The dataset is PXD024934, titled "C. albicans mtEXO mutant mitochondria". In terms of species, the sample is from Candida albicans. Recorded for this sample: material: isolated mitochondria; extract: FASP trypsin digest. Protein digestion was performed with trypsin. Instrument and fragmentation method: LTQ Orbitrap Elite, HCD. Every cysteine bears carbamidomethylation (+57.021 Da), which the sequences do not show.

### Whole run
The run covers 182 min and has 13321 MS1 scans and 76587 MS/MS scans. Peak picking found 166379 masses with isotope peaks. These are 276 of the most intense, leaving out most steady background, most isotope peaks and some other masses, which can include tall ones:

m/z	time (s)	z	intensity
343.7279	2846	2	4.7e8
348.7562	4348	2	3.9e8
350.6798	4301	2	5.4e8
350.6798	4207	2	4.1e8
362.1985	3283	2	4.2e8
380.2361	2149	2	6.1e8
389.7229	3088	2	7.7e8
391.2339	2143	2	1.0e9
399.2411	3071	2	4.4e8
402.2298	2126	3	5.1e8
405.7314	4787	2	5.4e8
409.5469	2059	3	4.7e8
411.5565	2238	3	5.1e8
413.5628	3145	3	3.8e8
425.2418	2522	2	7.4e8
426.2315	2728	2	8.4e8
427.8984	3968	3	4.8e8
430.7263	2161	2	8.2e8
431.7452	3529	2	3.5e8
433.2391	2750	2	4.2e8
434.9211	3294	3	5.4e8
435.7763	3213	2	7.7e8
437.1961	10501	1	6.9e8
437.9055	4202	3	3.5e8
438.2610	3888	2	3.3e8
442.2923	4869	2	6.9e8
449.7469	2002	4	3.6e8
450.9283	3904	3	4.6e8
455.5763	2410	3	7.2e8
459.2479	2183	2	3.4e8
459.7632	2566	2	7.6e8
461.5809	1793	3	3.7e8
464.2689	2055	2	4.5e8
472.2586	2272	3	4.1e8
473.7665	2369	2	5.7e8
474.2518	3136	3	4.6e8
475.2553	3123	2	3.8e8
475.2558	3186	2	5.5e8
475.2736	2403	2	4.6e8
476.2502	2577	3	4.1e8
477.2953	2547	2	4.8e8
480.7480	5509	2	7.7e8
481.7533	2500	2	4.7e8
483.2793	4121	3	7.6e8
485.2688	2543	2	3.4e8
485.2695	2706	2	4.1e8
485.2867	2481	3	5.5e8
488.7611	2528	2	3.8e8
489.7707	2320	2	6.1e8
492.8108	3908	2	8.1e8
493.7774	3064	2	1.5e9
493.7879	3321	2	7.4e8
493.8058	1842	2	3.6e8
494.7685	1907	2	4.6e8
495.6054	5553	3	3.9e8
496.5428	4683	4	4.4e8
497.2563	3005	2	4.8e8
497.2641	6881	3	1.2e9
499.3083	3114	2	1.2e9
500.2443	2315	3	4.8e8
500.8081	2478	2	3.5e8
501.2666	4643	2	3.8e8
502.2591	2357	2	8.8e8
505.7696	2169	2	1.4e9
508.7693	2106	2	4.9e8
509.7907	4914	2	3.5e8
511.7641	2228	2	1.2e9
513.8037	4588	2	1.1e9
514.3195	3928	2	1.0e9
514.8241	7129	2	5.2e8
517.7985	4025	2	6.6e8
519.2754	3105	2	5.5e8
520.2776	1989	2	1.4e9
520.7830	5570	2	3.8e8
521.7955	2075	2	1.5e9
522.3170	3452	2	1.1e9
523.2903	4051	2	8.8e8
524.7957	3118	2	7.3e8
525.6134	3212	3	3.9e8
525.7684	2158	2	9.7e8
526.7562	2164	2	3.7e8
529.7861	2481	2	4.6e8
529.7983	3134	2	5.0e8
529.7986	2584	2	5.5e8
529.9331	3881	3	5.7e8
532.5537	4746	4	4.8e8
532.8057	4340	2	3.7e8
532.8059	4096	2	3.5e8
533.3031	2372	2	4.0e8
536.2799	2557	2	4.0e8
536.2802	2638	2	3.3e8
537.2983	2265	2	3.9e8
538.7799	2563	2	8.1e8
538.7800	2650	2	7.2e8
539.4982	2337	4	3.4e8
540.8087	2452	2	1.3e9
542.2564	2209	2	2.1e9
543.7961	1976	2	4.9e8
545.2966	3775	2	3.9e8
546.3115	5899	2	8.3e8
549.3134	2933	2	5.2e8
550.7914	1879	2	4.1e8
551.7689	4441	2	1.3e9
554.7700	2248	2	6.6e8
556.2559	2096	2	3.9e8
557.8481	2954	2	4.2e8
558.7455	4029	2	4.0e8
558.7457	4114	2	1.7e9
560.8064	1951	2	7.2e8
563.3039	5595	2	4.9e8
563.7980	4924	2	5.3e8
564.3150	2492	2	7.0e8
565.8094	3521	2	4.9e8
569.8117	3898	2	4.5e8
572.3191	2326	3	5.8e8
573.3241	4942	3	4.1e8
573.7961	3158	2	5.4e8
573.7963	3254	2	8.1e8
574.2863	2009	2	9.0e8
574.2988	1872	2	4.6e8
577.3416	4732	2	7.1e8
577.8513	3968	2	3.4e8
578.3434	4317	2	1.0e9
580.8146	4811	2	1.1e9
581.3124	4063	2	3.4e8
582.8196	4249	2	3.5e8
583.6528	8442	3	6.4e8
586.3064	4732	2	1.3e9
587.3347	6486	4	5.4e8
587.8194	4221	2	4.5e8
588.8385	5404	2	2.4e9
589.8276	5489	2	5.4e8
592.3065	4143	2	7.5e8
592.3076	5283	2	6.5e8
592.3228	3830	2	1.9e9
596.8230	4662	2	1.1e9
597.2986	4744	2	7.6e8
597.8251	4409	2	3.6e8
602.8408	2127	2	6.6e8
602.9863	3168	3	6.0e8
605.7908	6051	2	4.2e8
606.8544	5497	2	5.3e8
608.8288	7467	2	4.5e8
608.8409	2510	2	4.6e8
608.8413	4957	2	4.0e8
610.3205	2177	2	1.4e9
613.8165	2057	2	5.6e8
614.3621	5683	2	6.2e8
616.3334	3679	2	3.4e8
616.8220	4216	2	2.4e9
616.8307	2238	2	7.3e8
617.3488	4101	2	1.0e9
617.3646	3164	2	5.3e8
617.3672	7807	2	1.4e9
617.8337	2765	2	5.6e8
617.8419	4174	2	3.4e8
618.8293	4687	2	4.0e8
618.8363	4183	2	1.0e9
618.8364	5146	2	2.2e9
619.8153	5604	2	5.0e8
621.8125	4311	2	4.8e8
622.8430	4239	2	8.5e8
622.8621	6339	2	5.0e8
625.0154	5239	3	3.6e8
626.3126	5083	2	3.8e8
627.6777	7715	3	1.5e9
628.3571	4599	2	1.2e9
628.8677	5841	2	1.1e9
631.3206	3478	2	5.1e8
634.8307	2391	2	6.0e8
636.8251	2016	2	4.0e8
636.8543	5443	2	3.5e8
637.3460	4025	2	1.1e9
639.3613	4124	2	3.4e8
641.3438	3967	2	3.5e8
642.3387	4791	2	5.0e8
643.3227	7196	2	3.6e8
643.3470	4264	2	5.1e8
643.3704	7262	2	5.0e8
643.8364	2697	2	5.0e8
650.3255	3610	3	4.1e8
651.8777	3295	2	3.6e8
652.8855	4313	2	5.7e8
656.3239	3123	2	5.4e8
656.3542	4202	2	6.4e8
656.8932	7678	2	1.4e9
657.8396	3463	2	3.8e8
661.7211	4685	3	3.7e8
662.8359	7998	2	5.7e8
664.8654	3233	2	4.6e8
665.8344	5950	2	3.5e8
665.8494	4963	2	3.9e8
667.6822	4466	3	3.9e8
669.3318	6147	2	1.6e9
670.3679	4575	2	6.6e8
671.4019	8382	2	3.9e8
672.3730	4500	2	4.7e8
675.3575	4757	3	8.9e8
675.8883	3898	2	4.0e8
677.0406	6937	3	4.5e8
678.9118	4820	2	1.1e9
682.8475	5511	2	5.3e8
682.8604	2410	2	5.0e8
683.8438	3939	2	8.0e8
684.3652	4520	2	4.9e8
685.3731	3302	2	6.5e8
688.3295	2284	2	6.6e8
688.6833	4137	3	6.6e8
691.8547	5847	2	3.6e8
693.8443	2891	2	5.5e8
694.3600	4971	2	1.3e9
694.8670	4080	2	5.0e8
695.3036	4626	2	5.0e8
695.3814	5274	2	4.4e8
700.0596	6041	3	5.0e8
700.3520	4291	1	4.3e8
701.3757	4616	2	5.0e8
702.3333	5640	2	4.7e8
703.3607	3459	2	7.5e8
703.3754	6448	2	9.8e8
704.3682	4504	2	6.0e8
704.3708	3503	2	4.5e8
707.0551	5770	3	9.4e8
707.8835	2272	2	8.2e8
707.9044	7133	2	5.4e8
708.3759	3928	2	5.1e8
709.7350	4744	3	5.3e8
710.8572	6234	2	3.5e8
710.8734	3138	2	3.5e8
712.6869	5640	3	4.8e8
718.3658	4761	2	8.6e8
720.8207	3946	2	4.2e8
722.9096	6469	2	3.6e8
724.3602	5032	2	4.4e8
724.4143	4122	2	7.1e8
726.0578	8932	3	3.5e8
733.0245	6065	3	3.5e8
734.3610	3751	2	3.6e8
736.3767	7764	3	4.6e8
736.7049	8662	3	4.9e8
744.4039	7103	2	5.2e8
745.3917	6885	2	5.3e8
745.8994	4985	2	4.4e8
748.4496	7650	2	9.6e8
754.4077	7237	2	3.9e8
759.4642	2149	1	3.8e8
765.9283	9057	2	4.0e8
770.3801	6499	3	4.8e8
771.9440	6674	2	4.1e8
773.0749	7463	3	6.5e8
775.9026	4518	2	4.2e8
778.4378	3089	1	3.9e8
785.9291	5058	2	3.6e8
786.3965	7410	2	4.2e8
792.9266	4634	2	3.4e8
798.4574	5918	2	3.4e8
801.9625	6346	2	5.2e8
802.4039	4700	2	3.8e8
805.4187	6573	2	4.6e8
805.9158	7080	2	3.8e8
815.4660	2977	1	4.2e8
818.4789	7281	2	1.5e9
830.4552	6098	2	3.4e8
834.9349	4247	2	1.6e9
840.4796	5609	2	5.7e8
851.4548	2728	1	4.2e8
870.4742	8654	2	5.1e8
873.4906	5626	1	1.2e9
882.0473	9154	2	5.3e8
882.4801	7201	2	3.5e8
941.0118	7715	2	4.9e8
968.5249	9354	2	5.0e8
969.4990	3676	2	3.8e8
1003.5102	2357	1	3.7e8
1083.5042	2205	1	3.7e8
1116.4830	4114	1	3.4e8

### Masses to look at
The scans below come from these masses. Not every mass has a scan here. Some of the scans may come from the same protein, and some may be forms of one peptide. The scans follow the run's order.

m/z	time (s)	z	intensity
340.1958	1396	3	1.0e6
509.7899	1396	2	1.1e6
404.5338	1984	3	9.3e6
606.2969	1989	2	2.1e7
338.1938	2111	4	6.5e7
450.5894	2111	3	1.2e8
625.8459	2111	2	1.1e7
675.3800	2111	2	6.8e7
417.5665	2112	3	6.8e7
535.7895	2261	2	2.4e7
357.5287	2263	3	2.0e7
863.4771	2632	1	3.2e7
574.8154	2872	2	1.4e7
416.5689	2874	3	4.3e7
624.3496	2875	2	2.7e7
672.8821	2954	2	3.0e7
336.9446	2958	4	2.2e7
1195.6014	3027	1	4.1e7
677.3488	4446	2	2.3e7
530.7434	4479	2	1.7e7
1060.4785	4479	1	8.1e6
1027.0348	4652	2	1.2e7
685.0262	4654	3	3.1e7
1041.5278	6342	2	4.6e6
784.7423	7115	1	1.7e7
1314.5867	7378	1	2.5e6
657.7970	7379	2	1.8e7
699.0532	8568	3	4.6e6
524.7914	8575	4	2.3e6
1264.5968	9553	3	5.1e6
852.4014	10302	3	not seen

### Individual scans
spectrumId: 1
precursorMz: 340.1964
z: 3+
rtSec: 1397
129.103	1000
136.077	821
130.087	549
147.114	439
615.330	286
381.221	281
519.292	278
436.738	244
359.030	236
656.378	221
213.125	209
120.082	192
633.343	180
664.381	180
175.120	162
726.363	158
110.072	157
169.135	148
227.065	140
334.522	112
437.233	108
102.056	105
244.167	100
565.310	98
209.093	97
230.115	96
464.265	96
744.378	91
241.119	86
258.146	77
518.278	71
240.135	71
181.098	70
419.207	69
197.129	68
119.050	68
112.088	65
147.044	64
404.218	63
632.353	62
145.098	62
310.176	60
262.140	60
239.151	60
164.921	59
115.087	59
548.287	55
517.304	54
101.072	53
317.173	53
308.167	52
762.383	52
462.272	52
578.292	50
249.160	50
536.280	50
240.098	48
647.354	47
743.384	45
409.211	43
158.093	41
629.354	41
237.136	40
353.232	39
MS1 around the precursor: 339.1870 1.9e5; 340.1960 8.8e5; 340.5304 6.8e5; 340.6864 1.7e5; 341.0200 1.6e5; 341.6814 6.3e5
Best hit: KEPVRFDK
Confidence: confident
Not ruled out: none
Peak annotations: 102.06 (Imm-E), 112.09 (Imm-R-NH3), 120.08 (Imm-F), 129.10 (y1-H2O+), 130.09 (y1-NH3+), 147.11 (y1+), 240.14 (b2-H2O+), 241.12 (b2-NH3+), 258.15 (b2+), 262.14 (y2+), 334.52 (prec-NH3+++), 353.23 (internal PVR), 381.22 (y6++), 409.21 (y3+), 419.21 (internal RFD), 436.74 (b7++), 437.23 (y7-NH3++), 518.28 (internal VRFD), 548.29 (y4-NH3+), 565.31 (y4+), 615.33 (internal PVRFD), 647.35 (y5-NH3+), 664.38 (y5+)

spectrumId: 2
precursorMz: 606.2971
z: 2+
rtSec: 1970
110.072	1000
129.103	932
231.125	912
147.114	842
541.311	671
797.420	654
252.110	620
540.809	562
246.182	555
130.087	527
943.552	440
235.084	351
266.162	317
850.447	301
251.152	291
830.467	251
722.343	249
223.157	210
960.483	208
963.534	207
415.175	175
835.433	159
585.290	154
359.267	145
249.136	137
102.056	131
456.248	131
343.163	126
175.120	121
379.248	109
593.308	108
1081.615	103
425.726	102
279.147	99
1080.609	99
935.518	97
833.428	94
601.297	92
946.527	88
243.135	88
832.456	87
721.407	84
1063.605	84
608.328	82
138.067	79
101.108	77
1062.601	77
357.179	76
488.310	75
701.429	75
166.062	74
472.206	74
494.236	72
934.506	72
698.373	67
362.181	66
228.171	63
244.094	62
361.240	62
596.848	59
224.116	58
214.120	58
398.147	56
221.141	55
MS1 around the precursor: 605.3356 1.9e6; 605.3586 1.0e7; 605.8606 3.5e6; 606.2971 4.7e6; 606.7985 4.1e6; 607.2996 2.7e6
Best hit: NHYPVPEAER
Confidence: fairly confident
Not ruled out: none
Peak annotations: 102.06 (Imm-E), 110.07 (Imm-H), 175.12 (y1+), 224.12 (a2+), 235.08 (b2-NH3+), 252.11 (b2+), 398.15 (b3-NH3+), 415.18 (b3+), 601.30 (y5+), 797.42 (y7+), 960.48 (y8+)
Further peaks fit a co-eluting peptide: KHLENVEIVK, 2+, precursor 604.86. Ions: 147.11 (y1+), 246.18 (y2+), 266.16 (b2+), 359.27 (y3+), 379.25 (b3+), 488.31 (y4+), 721.41 (b6+), 830.47 (y7+), 850.45 (b7+), 943.55 (y8+), 963.53 (b8+), 1062.60 (b9+), 1080.61 (y9+)

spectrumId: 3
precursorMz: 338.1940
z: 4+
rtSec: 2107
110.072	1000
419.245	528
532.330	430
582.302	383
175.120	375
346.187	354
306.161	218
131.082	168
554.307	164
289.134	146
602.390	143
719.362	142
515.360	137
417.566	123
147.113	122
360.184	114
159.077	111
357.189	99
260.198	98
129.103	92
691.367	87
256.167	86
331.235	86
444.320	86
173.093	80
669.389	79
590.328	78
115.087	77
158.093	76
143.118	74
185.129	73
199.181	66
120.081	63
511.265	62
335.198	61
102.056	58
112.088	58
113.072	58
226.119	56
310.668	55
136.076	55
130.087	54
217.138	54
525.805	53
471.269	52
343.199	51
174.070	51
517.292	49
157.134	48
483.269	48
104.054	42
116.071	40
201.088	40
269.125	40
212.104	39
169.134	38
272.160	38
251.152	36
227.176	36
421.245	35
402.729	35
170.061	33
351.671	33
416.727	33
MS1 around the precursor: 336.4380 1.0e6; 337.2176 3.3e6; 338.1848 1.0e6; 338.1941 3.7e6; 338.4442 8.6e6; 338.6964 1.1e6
Best hit: VAERPQHLIMR
Confidence: confident
Not ruled out: none
Peak annotations: 102.06 (Imm-E), 104.05 (Imm-M), 110.07 (Imm-H), 112.09 (Imm-R-NH3), 143.12 (a2+), 158.09 (y1-NH3+), 173.09 (internal AE-CO), 175.12 (y1+), 199.18 (internal LI-CO), 201.09 (internal AE), 226.12 (internal PQ), 227.18 (internal LI), 251.15 (internal HL), 272.16 (a3+), 289.13 (y2-NH3+), 306.16 (y2+), 335.20 (y5++), 357.19 (internal AER), 417.57 (y10+++), 419.25 (y3+), 511.27 (internal ERPQ), 517.29 (y8-NH3++), 525.81 (y8++), 532.33 (y4+), 590.33 (y9++), 669.39 (y5+)
Further peaks fit a co-eluting peptide: ASALALK, 2+, precursor 337.22. Ions: 147.11 (y1+), 159.08 (b2+), 260.20 (y2+), 331.24 (y3+), 343.20 (b4+), 444.32 (y4+), 515.36 (y5+), 602.39 (y6+)

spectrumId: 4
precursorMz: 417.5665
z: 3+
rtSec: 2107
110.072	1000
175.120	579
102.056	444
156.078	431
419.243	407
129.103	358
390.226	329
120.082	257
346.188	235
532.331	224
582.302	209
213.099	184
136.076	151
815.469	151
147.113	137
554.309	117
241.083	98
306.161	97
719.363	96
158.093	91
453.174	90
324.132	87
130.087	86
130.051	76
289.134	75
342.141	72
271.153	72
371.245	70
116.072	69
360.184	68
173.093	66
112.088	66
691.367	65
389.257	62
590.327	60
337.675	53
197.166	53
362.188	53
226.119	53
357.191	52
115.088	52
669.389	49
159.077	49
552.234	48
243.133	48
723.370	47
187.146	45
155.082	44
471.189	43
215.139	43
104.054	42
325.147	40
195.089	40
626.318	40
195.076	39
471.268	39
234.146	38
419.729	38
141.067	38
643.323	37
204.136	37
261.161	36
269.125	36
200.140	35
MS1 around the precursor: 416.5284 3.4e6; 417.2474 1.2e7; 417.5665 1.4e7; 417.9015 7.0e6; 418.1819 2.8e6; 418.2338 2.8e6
Against scan 3, the neutral mass is about 99.07 Da lighter. The two peak together, so the shorter may have broken off the longer in the ion source. The peaks in common include scan 3's y1+, y2+, y3+, y4+, y5+ and y9++.
Best hit: AERPQHLIMR
Confidence: confident
Not ruled out: none
Peak annotations: 102.06 (Imm-E), 104.05 (Imm-M), 110.07 (Imm-H), 112.09 (Imm-R-NH3), 158.09 (y1-NH3+), 173.09 (a2+), 175.12 (y1+), 289.13 (y2-NH3+), 306.16 (y2+), 357.19 (b3+), 360.18 (b6++), 419.24 (y3+), 532.33 (y4+), 554.31 (a5+), 582.30 (b5+), 590.33 (y9++), 669.39 (y5+), 691.37 (a6+), 719.36 (b6+)

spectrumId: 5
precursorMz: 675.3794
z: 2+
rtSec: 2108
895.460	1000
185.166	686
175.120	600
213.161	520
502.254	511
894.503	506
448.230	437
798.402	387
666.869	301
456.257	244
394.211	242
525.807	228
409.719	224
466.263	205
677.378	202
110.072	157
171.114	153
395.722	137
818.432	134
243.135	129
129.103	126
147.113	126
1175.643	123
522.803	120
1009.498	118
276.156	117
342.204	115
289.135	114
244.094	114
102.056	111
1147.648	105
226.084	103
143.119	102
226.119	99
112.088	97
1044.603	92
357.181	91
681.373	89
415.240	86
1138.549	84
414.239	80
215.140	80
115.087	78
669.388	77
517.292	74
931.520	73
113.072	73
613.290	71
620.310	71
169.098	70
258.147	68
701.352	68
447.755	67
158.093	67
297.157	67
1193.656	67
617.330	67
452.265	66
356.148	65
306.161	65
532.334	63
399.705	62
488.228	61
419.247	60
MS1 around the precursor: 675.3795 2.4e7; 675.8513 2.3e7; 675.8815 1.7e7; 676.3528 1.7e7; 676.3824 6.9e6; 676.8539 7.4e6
Same neutral mass as scan 3, in a different charge state and at about the same time. Shared peaks include that scan's y1+, y2+, y3+, y4+, y5+ and y8++.
Best hit: VAERPQHLIMR
Confidence: confident
Not ruled out: none
Peak annotations: 102.06 (Imm-E), 110.07 (Imm-H), 112.09 (Imm-R-NH3), 143.12 (a2+), 158.09 (y1-NH3+), 171.11 (b2+), 175.12 (y1+), 289.14 (y2-NH3+), 306.16 (y2+), 409.72 (b7++), 419.25 (y3+), 447.76 (y7++), 456.26 (b4+), 466.26 (b8++), 517.29 (y8-NH3++), 522.80 (b9++), 525.81 (y8++), 532.33 (y4+), 617.33 (y10-NH3++), 666.87 (prec-NH3++), 669.39 (y5+), 681.37 (b6+), 818.43 (b7+), 894.50 (y7+), 931.52 (b8+), 1044.60 (b9+), 1147.65 (a10+), 1175.64 (b10+)
Further peaks fit a co-eluting peptide: VLENPPAQPEEK, 2+, precursor 675.85. Ions: 147.11 (y1+), 213.16 (b2+), 276.16 (y2+), 342.20 (b3+), 502.25 (y4+), 701.35 (y6+), 798.40 (y7+), 895.46 (y8+), 1009.50 (y9+), 1138.55 (y10+)

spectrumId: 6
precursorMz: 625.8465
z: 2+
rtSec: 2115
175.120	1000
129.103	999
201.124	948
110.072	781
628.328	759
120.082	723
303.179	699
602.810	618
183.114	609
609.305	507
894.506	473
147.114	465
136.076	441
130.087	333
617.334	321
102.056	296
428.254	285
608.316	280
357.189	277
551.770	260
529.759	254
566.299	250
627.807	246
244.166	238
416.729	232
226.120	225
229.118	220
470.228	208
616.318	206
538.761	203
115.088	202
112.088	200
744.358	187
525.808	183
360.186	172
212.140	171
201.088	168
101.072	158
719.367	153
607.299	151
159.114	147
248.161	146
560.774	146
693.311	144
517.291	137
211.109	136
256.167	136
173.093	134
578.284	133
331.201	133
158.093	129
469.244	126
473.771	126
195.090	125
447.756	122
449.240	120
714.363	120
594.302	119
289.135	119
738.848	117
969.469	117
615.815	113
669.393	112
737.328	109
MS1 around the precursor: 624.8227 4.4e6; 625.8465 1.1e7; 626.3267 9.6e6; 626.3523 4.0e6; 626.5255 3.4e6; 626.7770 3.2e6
The same neutral mass as scan 4, in a different charge state and at about the same time. Recurring here: scan 4's b3+, b6+, b6++, y1+ and y5+.
Best hit: AERPQHLIMR
Confidence: confident
Not ruled out: none
Peak annotations: 101.07 (Imm-Q), 102.06 (Imm-E), 110.07 (Imm-H), 112.09 (Imm-R-NH3), 158.09 (y1-NH3+), 173.09 (a2+), 175.12 (y1+), 201.09 (b2+), 289.14 (y2-NH3+), 357.19 (b3+), 360.19 (b6++), 416.73 (b7++), 447.76 (y7++), 517.29 (y8-NH3++), 525.81 (y8++), 617.33 (prec-NH3++), 669.39 (y5+), 719.37 (b6+), 894.51 (y7+)

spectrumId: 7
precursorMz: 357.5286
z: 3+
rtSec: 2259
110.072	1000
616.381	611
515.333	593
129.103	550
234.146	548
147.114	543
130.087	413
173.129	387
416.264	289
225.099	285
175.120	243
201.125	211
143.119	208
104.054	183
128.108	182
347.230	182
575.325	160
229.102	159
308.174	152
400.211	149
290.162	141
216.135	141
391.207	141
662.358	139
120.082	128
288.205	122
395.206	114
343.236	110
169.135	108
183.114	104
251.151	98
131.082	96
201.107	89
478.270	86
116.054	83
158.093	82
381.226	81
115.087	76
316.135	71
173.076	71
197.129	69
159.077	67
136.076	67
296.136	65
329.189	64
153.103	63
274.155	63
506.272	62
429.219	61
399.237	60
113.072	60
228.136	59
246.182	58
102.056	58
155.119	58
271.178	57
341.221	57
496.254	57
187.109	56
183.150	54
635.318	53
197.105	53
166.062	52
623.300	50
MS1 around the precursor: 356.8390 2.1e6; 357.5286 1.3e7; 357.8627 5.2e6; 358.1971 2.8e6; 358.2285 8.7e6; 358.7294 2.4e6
Best hit: TGLHSPMISK
Confidence: confident
Not ruled out: none
Peak annotations: 104.05 (Imm-M), 110.07 (Imm-H), 129.10 (y1-H2O+), 130.09 (y1-NH3+), 131.08 (a2+), 147.11 (y1+), 159.08 (b2+), 216.14 (y2-H2O+), 234.15 (y2+), 308.17 (internal GLH), 316.14 (internal SPM), 347.23 (y3+), 391.21 (b4-H2O+), 395.21 (internal GLHS), 400.21 (y7++), 429.22 (internal SPMI), 478.27 (y4+), 496.25 (b5+), 575.33 (y5+), 662.36 (y6+)

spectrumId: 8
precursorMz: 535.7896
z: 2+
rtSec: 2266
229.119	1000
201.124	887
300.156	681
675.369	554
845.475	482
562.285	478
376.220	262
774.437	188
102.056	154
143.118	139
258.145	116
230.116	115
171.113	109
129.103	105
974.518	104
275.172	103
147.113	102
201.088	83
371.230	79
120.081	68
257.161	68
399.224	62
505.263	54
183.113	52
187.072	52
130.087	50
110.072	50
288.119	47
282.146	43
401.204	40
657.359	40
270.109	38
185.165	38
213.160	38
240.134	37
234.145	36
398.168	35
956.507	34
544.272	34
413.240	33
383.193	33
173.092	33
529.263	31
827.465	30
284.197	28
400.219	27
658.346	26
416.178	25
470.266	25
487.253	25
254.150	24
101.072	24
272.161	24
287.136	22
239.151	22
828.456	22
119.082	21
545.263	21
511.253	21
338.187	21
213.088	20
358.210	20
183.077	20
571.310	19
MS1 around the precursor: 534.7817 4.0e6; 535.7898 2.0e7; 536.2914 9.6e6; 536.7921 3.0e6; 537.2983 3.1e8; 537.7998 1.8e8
Best hit: TGLHSPMISK
Confidence: fairly confident
Not ruled out: none
Peak annotations: 110.07 (Imm-H), 129.10 (y1-H2O+), 130.09 (y1-NH3+), 147.11 (y1+), 234.15 (y2+), 254.15 (b3-H2O+), 272.16 (b3+)

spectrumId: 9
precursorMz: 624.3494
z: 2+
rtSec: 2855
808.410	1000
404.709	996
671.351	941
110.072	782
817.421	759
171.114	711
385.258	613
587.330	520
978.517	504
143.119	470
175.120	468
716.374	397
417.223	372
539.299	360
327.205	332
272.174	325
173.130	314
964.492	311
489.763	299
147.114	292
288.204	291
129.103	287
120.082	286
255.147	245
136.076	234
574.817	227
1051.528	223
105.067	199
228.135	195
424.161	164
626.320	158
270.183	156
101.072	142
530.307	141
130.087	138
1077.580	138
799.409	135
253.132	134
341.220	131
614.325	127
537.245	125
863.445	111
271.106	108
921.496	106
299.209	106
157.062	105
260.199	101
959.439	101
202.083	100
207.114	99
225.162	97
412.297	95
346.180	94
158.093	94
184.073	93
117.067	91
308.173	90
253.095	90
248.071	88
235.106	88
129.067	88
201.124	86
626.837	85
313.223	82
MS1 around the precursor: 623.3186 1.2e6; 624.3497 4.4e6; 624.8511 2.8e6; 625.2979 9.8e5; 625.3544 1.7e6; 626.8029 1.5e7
Best hit: VAVGIHGNDIPR
Confidence: confident
Not ruled out: none
Peak annotations: 110.07 (Imm-H), 143.12 (a2+), 158.09 (y1-NH3+), 171.11 (b2+), 175.12 (y1+), 228.14 (internal AVG), 255.15 (y2-NH3+), 270.18 (b3+), 272.17 (y2+), 299.21 (a4+), 308.17 (internal GIH), 327.21 (b4+), 341.22 (internal AVGI), 385.26 (y3+), 404.71 (y7++), 424.16 (internal HGND), 489.76 (y9++), 539.30 (y10++), 574.82 (y11++), 614.33 (y5+), 671.35 (y6+), 808.41 (y7+), 863.45 (b9+), 921.50 (y8+), 978.52 (y9+), 1077.58 (y10+)

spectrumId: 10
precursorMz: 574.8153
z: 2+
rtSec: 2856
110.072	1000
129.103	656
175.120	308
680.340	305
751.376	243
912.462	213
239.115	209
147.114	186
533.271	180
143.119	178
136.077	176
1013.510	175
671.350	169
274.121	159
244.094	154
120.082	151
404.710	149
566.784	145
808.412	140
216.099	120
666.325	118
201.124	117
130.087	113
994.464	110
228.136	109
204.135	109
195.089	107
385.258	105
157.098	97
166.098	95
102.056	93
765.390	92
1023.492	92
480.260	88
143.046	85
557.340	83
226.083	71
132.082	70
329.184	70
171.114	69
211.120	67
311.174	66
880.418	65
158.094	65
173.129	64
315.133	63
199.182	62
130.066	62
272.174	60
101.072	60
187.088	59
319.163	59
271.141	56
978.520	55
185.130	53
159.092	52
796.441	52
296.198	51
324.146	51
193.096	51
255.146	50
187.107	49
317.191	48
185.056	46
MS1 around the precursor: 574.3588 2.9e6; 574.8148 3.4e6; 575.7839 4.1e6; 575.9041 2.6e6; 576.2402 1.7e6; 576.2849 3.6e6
Compared with scan 9, this peptide measures about 99.07 Da lighter. The peaks in common include scan 9's y1+, y2+, y3+, y6+, y7+, y7++ and y9+. Moved by the same mass: that scan's b3+ to 171.11 (b2+ here), b4+ to 228.14 (b3+ here).
Best hit: AVGIHGNDIPR
Confidence: confident
Not ruled out: none
Peak annotations: 110.07 (Imm-H), 143.12 (a2+), 158.09 (y1-NH3+), 171.11 (b2+), 175.12 (y1+), 228.14 (b3+), 255.15 (y2-NH3+), 272.17 (y2+), 385.26 (y3+), 404.71 (y7++), 671.35 (y6+), 808.41 (y7+), 978.52 (y9+)

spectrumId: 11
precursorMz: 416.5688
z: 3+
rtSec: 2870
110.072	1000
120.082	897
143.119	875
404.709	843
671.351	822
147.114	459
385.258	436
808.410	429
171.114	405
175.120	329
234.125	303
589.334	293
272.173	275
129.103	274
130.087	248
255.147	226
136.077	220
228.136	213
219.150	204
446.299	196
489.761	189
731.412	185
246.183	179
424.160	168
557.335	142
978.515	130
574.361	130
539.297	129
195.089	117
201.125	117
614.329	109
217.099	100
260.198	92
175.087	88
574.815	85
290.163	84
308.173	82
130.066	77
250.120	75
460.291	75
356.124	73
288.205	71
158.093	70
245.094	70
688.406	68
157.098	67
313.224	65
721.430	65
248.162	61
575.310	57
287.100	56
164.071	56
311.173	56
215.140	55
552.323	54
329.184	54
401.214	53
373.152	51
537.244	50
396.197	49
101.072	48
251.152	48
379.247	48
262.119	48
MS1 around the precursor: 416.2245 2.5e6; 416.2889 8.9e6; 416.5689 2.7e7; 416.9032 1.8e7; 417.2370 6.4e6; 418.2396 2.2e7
The same neutral mass as scan 9, at another charge and at about the same time. Recurring here: that scan's y5+, y6+, y7+, y7++, y9+, y9++, y10++ and y11++.
Best hit: VAVGIHGNDIPR
Confidence: confident
Not ruled out: none
Peak annotations: 110.07 (Imm-H), 129.10 (internal VG-CO), 143.12 (a2+), 157.10 (internal VG), 158.09 (y1-NH3+), 171.11 (b2+), 175.12 (y1+), 195.09 (internal HG), 228.14 (internal AVG), 251.15 (internal IH), 255.15 (y2-NH3+), 272.17 (y2+), 287.10 (internal GND), 308.17 (internal GIH), 385.26 (y3+), 396.20 (y7-NH3++), 404.71 (y7++), 424.16 (internal HGND), 489.76 (y9++), 539.30 (y10++), 574.82 (y11++), 614.33 (y5+), 671.35 (y6+), 808.41 (y7+), 978.52 (y9+)

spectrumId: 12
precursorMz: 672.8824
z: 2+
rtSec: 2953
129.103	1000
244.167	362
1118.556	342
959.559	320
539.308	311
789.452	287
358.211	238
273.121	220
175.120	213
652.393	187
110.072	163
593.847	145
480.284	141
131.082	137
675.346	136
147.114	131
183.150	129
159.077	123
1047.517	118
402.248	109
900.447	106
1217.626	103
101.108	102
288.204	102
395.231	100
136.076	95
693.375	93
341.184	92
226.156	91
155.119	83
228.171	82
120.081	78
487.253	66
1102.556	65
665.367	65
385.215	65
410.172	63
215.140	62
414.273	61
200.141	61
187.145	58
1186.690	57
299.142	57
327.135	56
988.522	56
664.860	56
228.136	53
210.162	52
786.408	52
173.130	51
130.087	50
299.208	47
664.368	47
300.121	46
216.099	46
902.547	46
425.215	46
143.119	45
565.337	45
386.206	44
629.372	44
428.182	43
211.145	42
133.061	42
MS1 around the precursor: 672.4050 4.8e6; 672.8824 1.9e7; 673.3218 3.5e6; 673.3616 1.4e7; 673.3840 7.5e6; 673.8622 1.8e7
Best hit: SAGGIGLHIHNIR
Confidence: confident
Not ruled out: none
Peak annotations: 110.07 (Imm-H), 131.08 (a2+), 159.08 (b2+), 175.12 (y1+), 200.14 (internal NI-CO), 216.10 (b3+), 228.14 (internal NI), 273.12 (b4+), 288.20 (y2+), 358.21 (a5+), 386.21 (b5+), 395.23 (y6++), 402.25 (y3+), 425.22 (b6-H2O+), 480.28 (y8++), 539.31 (y4+), 565.34 (y10++), 593.85 (y11++), 629.37 (y12++), 652.39 (y5+), 664.37 (prec-NH3++), 693.38 (b8+), 789.45 (y6+), 959.56 (y8+), 1186.69 (y11+)

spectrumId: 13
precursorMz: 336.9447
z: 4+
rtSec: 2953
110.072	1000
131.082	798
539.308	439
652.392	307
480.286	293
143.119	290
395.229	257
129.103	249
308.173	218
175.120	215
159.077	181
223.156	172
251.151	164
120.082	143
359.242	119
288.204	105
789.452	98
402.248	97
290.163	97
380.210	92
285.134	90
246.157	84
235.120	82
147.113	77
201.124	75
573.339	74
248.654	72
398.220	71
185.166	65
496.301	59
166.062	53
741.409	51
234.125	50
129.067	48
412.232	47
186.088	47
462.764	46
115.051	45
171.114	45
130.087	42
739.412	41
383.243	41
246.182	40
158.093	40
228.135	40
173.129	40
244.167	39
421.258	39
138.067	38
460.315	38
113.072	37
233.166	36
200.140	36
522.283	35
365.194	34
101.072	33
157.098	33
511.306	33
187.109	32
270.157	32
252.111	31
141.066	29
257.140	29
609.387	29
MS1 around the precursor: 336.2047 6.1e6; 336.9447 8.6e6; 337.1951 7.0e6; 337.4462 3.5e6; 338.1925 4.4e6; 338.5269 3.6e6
The same neutral mass as scan 12, in a different charge state and at about the same time. Shared peaks include that scan's y1+, y2+, y3+, y4+, y5+, y6+, y6++ and y8++.
Best hit: SAGGIGLHIHNIR
Confidence: confident
Not ruled out: none
Peak annotations: 101.07 (internal AG-CO), 110.07 (Imm-H), 115.05 (internal GG), 129.07 (internal AG), 131.08 (a2+), 141.07 (b2-H2O+), 143.12 (internal GI-CO), 158.09 (y1-NH3+), 159.08 (b2+), 171.11 (internal GI), 175.12 (y1+), 186.09 (internal AGG), 200.14 (internal NI-CO), 223.16 (internal LH-CO), 228.14 (internal NI), 251.15 (internal LH), 252.11 (internal HN), 270.16 (y4++), 288.20 (y2+), 308.17 (internal GLH), 365.19 (internal IHN), 395.23 (y6++), 402.25 (y3+), 421.26 (internal IGLH), 480.29 (y8++), 522.28 (y4-NH3+), 539.31 (y4+), 652.39 (y5+), 789.45 (y6+)

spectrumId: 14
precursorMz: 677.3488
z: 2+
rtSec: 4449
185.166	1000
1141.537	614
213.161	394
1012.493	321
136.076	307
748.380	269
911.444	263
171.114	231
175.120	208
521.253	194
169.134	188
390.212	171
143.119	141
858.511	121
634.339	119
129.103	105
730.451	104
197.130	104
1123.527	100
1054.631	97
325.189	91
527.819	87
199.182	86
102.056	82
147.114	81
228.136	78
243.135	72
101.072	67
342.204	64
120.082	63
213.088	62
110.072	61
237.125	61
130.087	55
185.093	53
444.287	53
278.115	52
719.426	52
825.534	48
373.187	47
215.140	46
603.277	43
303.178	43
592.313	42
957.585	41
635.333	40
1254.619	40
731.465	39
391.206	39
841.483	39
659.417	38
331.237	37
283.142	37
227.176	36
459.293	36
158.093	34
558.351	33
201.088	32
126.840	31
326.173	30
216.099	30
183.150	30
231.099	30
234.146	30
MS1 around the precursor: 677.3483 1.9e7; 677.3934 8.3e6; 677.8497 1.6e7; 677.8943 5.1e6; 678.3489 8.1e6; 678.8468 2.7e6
Best hit: VIETYNLMSQR
Confidence: confident
Not ruled out: none
Peak annotations: 101.07 (Imm-Q), 102.06 (Imm-E), 136.08 (Imm-Y), 158.09 (y1-NH3+), 175.12 (y1+), 185.17 (a2+), 213.09 (internal ET-H2O), 213.16 (b2+), 215.14 (internal IE-CO), 216.10 (internal SQ), 228.14 (internal NL), 231.10 (internal ET), 243.14 (internal IE), 278.12 (internal YN), 303.18 (y2+), 342.20 (b3+), 373.19 (y3-NH3+), 390.21 (y3+), 521.25 (y4+), 634.34 (y5+), 748.38 (y6+), 911.44 (y7+), 1012.49 (y8+), 1123.53 (y9-H2O+), 1141.54 (y9+), 1254.62 (y10+)

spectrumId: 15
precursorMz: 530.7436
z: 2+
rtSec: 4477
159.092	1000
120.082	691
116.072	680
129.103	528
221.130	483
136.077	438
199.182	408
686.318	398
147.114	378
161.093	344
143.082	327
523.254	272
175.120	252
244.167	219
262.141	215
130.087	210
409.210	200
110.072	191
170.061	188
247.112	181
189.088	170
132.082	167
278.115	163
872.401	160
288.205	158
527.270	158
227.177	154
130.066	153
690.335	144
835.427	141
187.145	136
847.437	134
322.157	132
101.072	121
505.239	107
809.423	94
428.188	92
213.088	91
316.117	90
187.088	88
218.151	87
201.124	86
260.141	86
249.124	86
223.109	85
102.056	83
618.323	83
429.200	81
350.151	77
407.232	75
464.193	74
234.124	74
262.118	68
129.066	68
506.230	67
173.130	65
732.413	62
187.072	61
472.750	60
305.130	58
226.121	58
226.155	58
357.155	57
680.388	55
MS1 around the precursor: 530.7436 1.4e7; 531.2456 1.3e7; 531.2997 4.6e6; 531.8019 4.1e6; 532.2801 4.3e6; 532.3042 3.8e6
Best hit: STWYNFDK
Confidence: confident
Not ruled out: none
Peak annotations: 120.08 (Imm-F), 129.10 (y1-H2O+), 130.09 (y1-NH3+), 136.08 (Imm-Y), 147.11 (y1+), 159.09 (Imm-W), 161.09 (a2+), 189.09 (b2+), 234.12 (internal NF-CO), 262.12 (internal NF), 262.14 (y2+), 278.12 (internal YN), 322.16 (internal WY-CO), 350.15 (internal WY), 357.16 (b3-H2O+), 409.21 (y3+), 428.19 (y6-NH3++), 464.19 (internal WYN), 505.24 (y4-H2O+), 506.23 (y4-NH3+), 523.25 (y4+), 686.32 (y5+), 872.40 (y6+)

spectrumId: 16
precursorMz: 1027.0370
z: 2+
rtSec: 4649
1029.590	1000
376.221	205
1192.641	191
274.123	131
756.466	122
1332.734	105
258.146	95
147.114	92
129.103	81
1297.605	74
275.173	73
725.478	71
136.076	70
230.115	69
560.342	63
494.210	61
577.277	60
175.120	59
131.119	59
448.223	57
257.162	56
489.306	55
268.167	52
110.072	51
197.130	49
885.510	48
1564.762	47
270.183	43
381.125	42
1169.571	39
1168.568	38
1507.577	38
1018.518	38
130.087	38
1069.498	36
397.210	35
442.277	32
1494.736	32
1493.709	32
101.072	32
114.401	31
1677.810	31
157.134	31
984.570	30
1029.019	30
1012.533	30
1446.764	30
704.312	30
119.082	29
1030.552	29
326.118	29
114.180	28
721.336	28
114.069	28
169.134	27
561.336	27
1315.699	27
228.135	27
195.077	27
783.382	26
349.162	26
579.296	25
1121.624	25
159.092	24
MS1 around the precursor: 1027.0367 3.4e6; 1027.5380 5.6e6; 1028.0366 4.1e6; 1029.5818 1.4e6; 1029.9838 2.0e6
Best hit: LCYGLNPNHVEPVAITQK
Confidence: confident
Not ruled out: none
Peak annotations: 101.07 (Imm-Q), 110.07 (Imm-H), 129.10 (y1-H2O+), 130.09 (y1-NH3+), 136.08 (Imm-Y), 147.11 (y1+), 257.16 (y2-H2O+), 258.15 (y2-NH3+), 268.17 (internal PVA), 274.12 (b2+), 275.17 (y2+), 349.16 (internal PNH), 376.22 (y3+), 381.13 (internal CYG), 397.21 (internal EPVA), 448.22 (internal YGLN), 489.31 (y4+), 494.21 (b4+), 560.34 (y5+), 577.28 (internal PNHVE), 704.31 (b6-NH3+), 721.34 (b6+), 756.47 (y7+), 885.51 (y8+), 984.57 (y9+), 1018.52 (prec-NH3++), 1069.50 (b9+), 1121.62 (y10+), 1168.57 (b10+), 1169.57 (b10+ iso1), 1297.61 (b11+), 1315.70 (y12-NH3+), 1332.73 (y12+), 1446.76 (y13+), 1564.76 (b14+)

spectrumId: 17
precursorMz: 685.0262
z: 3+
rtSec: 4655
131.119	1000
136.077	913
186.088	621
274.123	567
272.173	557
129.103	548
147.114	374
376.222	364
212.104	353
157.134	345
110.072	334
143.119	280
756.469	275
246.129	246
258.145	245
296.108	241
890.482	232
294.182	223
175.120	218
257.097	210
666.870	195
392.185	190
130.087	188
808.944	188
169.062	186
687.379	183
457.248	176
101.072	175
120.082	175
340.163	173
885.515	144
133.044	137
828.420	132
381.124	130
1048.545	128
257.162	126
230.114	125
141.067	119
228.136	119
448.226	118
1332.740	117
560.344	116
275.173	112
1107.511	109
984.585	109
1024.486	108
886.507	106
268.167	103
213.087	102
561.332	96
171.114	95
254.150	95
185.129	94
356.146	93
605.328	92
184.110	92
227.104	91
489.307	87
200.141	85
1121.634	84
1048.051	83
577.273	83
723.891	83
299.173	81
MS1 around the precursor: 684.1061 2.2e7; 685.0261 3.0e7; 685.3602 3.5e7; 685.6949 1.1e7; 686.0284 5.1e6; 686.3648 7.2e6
Same neutral mass as scan 16, at another charge and at about the same time. Recurring here: that scan's y3+, y4+, y5+, y7+, y8+, y9+, y10+ and y12+.
Best hit: LCYGLNPNHVEPVAITQK
Confidence: confident
Not ruled out: none
Peak annotations: 101.07 (Imm-Q), 110.07 (Imm-H), 129.10 (y1-H2O+), 130.09 (y1-NH3+), 133.04 (Imm-C(cam)), 136.08 (Imm-Y), 147.11 (y1+), 246.13 (a2+), 257.16 (y2-H2O+), 258.15 (y2-NH3+), 268.17 (internal PVA), 274.12 (b2+), 275.17 (y2+), 376.22 (y3+), 381.12 (internal CYG), 489.31 (y4+), 560.34 (y5+), 561.33 (y10++), 577.27 (internal PNHVE), 666.87 (y12++), 723.89 (y13++), 756.47 (y7+), 808.94 (y15++), 885.52 (y8+), 890.48 (y16++), 984.59 (y9+), 1121.63 (y10+), 1332.74 (y12+)

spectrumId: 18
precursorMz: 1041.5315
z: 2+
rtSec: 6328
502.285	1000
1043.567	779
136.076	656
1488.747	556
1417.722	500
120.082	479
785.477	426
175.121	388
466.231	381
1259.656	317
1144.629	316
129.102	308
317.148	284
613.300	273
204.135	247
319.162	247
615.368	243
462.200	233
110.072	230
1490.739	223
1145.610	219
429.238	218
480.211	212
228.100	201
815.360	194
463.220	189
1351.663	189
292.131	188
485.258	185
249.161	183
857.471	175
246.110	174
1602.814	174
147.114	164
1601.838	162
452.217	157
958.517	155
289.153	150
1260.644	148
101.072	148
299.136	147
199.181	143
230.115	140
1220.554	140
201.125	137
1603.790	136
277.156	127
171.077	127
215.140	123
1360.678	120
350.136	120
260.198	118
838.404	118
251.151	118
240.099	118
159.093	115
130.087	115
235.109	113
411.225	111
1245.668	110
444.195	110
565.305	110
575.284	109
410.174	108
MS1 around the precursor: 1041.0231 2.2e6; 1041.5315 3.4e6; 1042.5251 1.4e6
Best hit: STGAYIAGTNGTSN(deam)GIIPMVR as its M+1 isotope
Confidence: leaning
Not ruled out: STGAYIAGTN(deam)GTSNGIIPMVR as its M+1 isotope, doubtful
Peak annotations for the first candidate: 136.08 (Imm-Y), 171.08 (b2-H2O+), 175.12 (y1+), 228.10 (b3-H2O+), 230.12 (internal TGA), 235.11 (internal AY), 246.11 (b3+), 249.16 (internal YI-CO), 277.16 (internal YI), 289.15 (a4+), 292.13 (internal GAY), 299.14 (b4-H2O+), 317.15 (b4+), 452.22 (a5+), 462.20 (b5-H2O+), 480.21 (b5+), 485.26 (y4-NH3+), 502.29 (y4+), 575.28 (b6-H2O+), 615.37 (y5+), 785.48 (y7+), 1145.61 (y11+), 1259.66 (y12+), 1360.68 (y13+), 1417.72 (y14+), 1488.75 (y15+), 1601.84 (y16+)

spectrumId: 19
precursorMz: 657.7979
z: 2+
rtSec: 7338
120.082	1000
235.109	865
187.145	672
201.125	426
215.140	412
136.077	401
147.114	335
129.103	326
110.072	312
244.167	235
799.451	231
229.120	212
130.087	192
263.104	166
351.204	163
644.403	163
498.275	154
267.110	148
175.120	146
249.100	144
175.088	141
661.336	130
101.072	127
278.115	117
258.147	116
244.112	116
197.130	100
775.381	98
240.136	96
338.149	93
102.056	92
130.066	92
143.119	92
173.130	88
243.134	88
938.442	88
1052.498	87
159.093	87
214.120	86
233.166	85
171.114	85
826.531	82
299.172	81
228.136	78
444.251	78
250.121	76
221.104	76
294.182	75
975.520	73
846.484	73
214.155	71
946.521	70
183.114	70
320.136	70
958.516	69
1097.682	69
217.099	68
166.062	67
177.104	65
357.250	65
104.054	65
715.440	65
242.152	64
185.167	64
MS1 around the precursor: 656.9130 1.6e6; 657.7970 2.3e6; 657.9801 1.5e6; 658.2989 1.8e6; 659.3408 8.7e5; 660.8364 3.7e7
Best hit: DFNYNYFGFK
Confidence: confident
Not ruled out: none
Peak annotations: 120.08 (Imm-F), 129.10 (y1-H2O+), 130.09 (y1-NH3+), 136.08 (Imm-Y), 147.11 (y1+), 235.11 (a2+), 263.10 (b2+), 294.18 (y2+), 351.20 (y3+), 498.28 (y4+), 661.34 (y5+), 775.38 (y6+), 938.44 (y7+), 1052.50 (y8+)

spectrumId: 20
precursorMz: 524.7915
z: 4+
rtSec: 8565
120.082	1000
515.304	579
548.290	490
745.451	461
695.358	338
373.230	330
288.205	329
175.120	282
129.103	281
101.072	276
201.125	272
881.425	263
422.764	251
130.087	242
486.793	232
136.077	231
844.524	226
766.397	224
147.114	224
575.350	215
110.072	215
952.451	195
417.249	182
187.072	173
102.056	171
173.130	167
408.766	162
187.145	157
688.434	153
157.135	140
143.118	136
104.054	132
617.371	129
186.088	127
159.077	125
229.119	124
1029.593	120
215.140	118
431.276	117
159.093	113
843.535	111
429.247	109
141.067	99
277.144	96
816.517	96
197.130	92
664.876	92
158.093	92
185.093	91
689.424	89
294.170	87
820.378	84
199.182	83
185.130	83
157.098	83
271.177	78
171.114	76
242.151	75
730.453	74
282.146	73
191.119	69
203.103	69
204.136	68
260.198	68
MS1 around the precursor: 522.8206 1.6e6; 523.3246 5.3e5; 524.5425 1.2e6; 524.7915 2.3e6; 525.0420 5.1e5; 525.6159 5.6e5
Best hit: HRPIALGVQGLADAFMELR as its M+2 isotope
Confidence: confident
Not ruled out: none
Peak annotations: 101.07 (Imm-Q), 102.06 (Imm-E), 104.05 (Imm-M), 110.07 (Imm-H), 120.08 (Imm-F), 129.10 (internal GV-CO), 143.12 (internal LG-CO), 157.10 (internal GV), 157.14 (internal IA-CO), 158.09 (y1-NH3+), 159.08 (internal AD-CO), 171.11 (internal LG), 175.12 (y1+), 185.13 (internal IA), 186.09 (internal QG), 187.07 (internal AD), 242.15 (internal ALG), 271.18 (y2-NH3+), 277.14 (b2-NH3+), 288.21 (y2+), 294.17 (b2+), 373.23 (b7++), 417.25 (y3+), 422.76 (b8++), 486.79 (b9++), 515.30 (b10++), 548.29 (y4+), 575.35 (b5+), 664.88 (b13++), 688.43 (b6+), 695.36 (y5+), 745.45 (b7+), 766.40 (y6+), 844.52 (b8+), 881.43 (y7+), 1029.59 (b10+)

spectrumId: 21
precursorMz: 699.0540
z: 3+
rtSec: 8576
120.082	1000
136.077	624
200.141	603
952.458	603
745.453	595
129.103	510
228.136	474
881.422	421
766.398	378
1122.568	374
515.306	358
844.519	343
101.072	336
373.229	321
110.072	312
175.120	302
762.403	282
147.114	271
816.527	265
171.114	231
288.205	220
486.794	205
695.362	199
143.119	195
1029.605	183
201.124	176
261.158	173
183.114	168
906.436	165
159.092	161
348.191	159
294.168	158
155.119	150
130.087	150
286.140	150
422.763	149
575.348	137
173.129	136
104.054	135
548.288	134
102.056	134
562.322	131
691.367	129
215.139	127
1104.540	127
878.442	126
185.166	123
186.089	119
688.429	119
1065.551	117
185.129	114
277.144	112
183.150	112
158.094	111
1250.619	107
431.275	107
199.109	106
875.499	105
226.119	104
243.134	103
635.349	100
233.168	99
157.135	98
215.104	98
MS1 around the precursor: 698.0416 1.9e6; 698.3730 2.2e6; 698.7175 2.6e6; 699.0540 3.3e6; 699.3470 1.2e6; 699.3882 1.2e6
Best hit: HRPIALGVQGLADAFMELR as its M+1 isotope
Confidence: confident
Not ruled out: none
Peak annotations: 101.07 (Imm-Q), 102.06 (Imm-E), 104.05 (Imm-M), 110.07 (Imm-H), 120.08 (Imm-F), 143.12 (internal LG-CO), 157.14 (internal IA-CO), 158.09 (y1-NH3+), 171.11 (internal LG), 175.12 (y1+), 185.13 (internal IA), 186.09 (internal QG), 200.14 (internal VQ-CO), 215.14 (internal EL-CO), 228.14 (internal VQ), 243.13 (internal EL), 277.14 (b2-NH3+), 288.21 (y2+), 294.17 (b2+), 373.23 (b7++), 422.76 (b8++), 486.79 (b9++), 515.31 (b10++), 548.29 (y4+), 575.35 (b5+), 688.43 (b6+), 695.36 (y5+), 745.45 (b7+), 766.40 (y6+), 816.53 (a8+), 844.52 (b8+), 881.42 (y7+), 952.46 (y8+), 1029.61 (b10+), 1065.55 (y9+), 1122.57 (y10+), 1250.62 (y11+)

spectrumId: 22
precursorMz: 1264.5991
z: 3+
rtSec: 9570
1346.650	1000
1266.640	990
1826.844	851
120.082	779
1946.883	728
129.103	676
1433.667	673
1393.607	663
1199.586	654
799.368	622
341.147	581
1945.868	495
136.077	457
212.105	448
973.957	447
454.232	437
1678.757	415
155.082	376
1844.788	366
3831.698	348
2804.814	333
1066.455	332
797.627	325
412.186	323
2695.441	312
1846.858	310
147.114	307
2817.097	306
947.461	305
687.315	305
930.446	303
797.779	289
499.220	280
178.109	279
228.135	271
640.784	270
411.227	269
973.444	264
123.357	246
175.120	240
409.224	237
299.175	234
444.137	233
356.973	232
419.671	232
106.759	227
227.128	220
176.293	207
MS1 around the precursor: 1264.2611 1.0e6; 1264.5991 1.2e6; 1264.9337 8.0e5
Best hit: RVEQNGDWTLFSPNEAPGLADVYGDEFEELYTK as its M+2 isotope
Confidence: fairly confident
Not ruled out: none
Peak annotations: 120.08 (Imm-F), 129.10 (y1-H2O+), 136.08 (Imm-Y), 147.11 (y1+), 341.15 (internal PNE), 411.23 (y3+), 412.19 (internal PNEA), 454.23 (internal PGLAD), 799.37 (b7+), 973.44 (y17++), 1199.59 (b10+), 1346.65 (b11+), 1393.61 (y11+), 1433.67 (b12+), 1678.76 (y14+), 1826.84 (b16-H2O+), 1945.87 (y17+), 1946.88 (y17+ iso1)

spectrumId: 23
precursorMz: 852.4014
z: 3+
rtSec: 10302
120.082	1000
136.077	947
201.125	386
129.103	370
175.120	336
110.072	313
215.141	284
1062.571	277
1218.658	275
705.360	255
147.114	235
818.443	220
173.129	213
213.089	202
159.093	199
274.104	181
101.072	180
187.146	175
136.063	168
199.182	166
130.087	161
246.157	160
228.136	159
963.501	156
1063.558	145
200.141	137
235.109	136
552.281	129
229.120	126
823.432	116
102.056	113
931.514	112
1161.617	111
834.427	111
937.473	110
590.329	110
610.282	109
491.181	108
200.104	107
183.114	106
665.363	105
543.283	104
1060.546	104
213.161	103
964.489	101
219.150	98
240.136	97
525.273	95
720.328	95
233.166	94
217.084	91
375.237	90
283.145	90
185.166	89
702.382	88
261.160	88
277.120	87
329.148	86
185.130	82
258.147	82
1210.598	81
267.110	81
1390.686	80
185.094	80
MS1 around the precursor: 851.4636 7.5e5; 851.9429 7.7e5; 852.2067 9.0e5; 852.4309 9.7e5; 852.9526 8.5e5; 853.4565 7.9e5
Best hit: ETYDIIMEHEDELNSAIVYDR
Confidence: leaning
Not ruled out: none
Peak annotations: 102.06 (a1+), 110.07 (Imm-H), 136.08 (Imm-Y), 175.12 (y1+), 213.09 (b2-H2O+), 491.18 (b4-H2O+), 552.28 (y4+), 665.36 (y5+), 823.43 (y7+), 937.47 (y8+)

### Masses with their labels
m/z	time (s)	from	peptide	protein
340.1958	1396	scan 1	KEPVRFDK	RNR1
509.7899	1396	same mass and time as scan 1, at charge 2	KEPVRFDK	RNR1
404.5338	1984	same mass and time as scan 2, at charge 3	NHYPVPEAER	RNR1
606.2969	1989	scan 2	NHYPVPEAER	RNR1
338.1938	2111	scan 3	VAERPQHLIMR	RNR1
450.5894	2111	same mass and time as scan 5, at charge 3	VAERPQHLIMR	RNR1
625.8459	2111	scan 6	AERPQHLIMR	RNR1
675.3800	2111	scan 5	VAERPQHLIMR	RNR1
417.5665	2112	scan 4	AERPQHLIMR	RNR1
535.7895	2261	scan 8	TGLHSPMISK	RNR1
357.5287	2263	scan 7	TGLHSPMISK	RNR1
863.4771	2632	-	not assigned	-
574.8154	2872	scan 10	AVGIHGNDIPR	RNR1
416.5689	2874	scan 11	VAVGIHGNDIPR	RNR1
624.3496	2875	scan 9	VAVGIHGNDIPR	RNR1
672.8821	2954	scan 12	SAGGIGLHIHNIR	RNR1
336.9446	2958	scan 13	SAGGIGLHIHNIR	RNR1
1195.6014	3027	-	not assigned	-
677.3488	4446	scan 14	VIETYNLMSQR	RNR1
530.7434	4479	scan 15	STWYNFDK	RNR1
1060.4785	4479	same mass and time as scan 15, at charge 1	STWYNFDK	RNR1
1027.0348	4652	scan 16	LCYGLNPNHVEPVAITQK	RNR1
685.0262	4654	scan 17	LCYGLNPNHVEPVAITQK	RNR1
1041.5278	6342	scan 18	STGAYIAGTNGTSN(deam)GIIPMVR as its M+1 isotope (uncertain)	RNR1
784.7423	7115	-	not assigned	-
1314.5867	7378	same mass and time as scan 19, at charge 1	DFNYNYFGFK	RNR1
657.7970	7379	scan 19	DFNYNYFGFK	RNR1
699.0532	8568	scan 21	HRPIALGVQGLADAFMELR as its M+1 isotope	RNR1
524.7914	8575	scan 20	HRPIALGVQGLADAFMELR as its M+2 isotope	RNR1
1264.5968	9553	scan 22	RVEQNGDWTLFSPNEAPGLADVYGDEFEELYTK as its M+2 isotope	RNR1
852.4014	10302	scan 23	ETYDIIMEHEDELNSAIVYDR (uncertain)	RNR1, if the peptide is right

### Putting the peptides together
- Scans 1, 2, 3, 4, 5, 6, 7, 8, 9, 10, 11, 12, 13, 14, 15, 16, 17, 18, 19, 20, 21 and 22: 15 peptides of Ribonucleoside-diphosphate reductase (RNR1, Q5A0N3). These scans cover residues 10-17, 25-42, 109-118, 140-149, 163-196, 244-277, 341-373, 461-468, 487-496 and 501-519 of its 854 residues. Scan 23 may belong here too.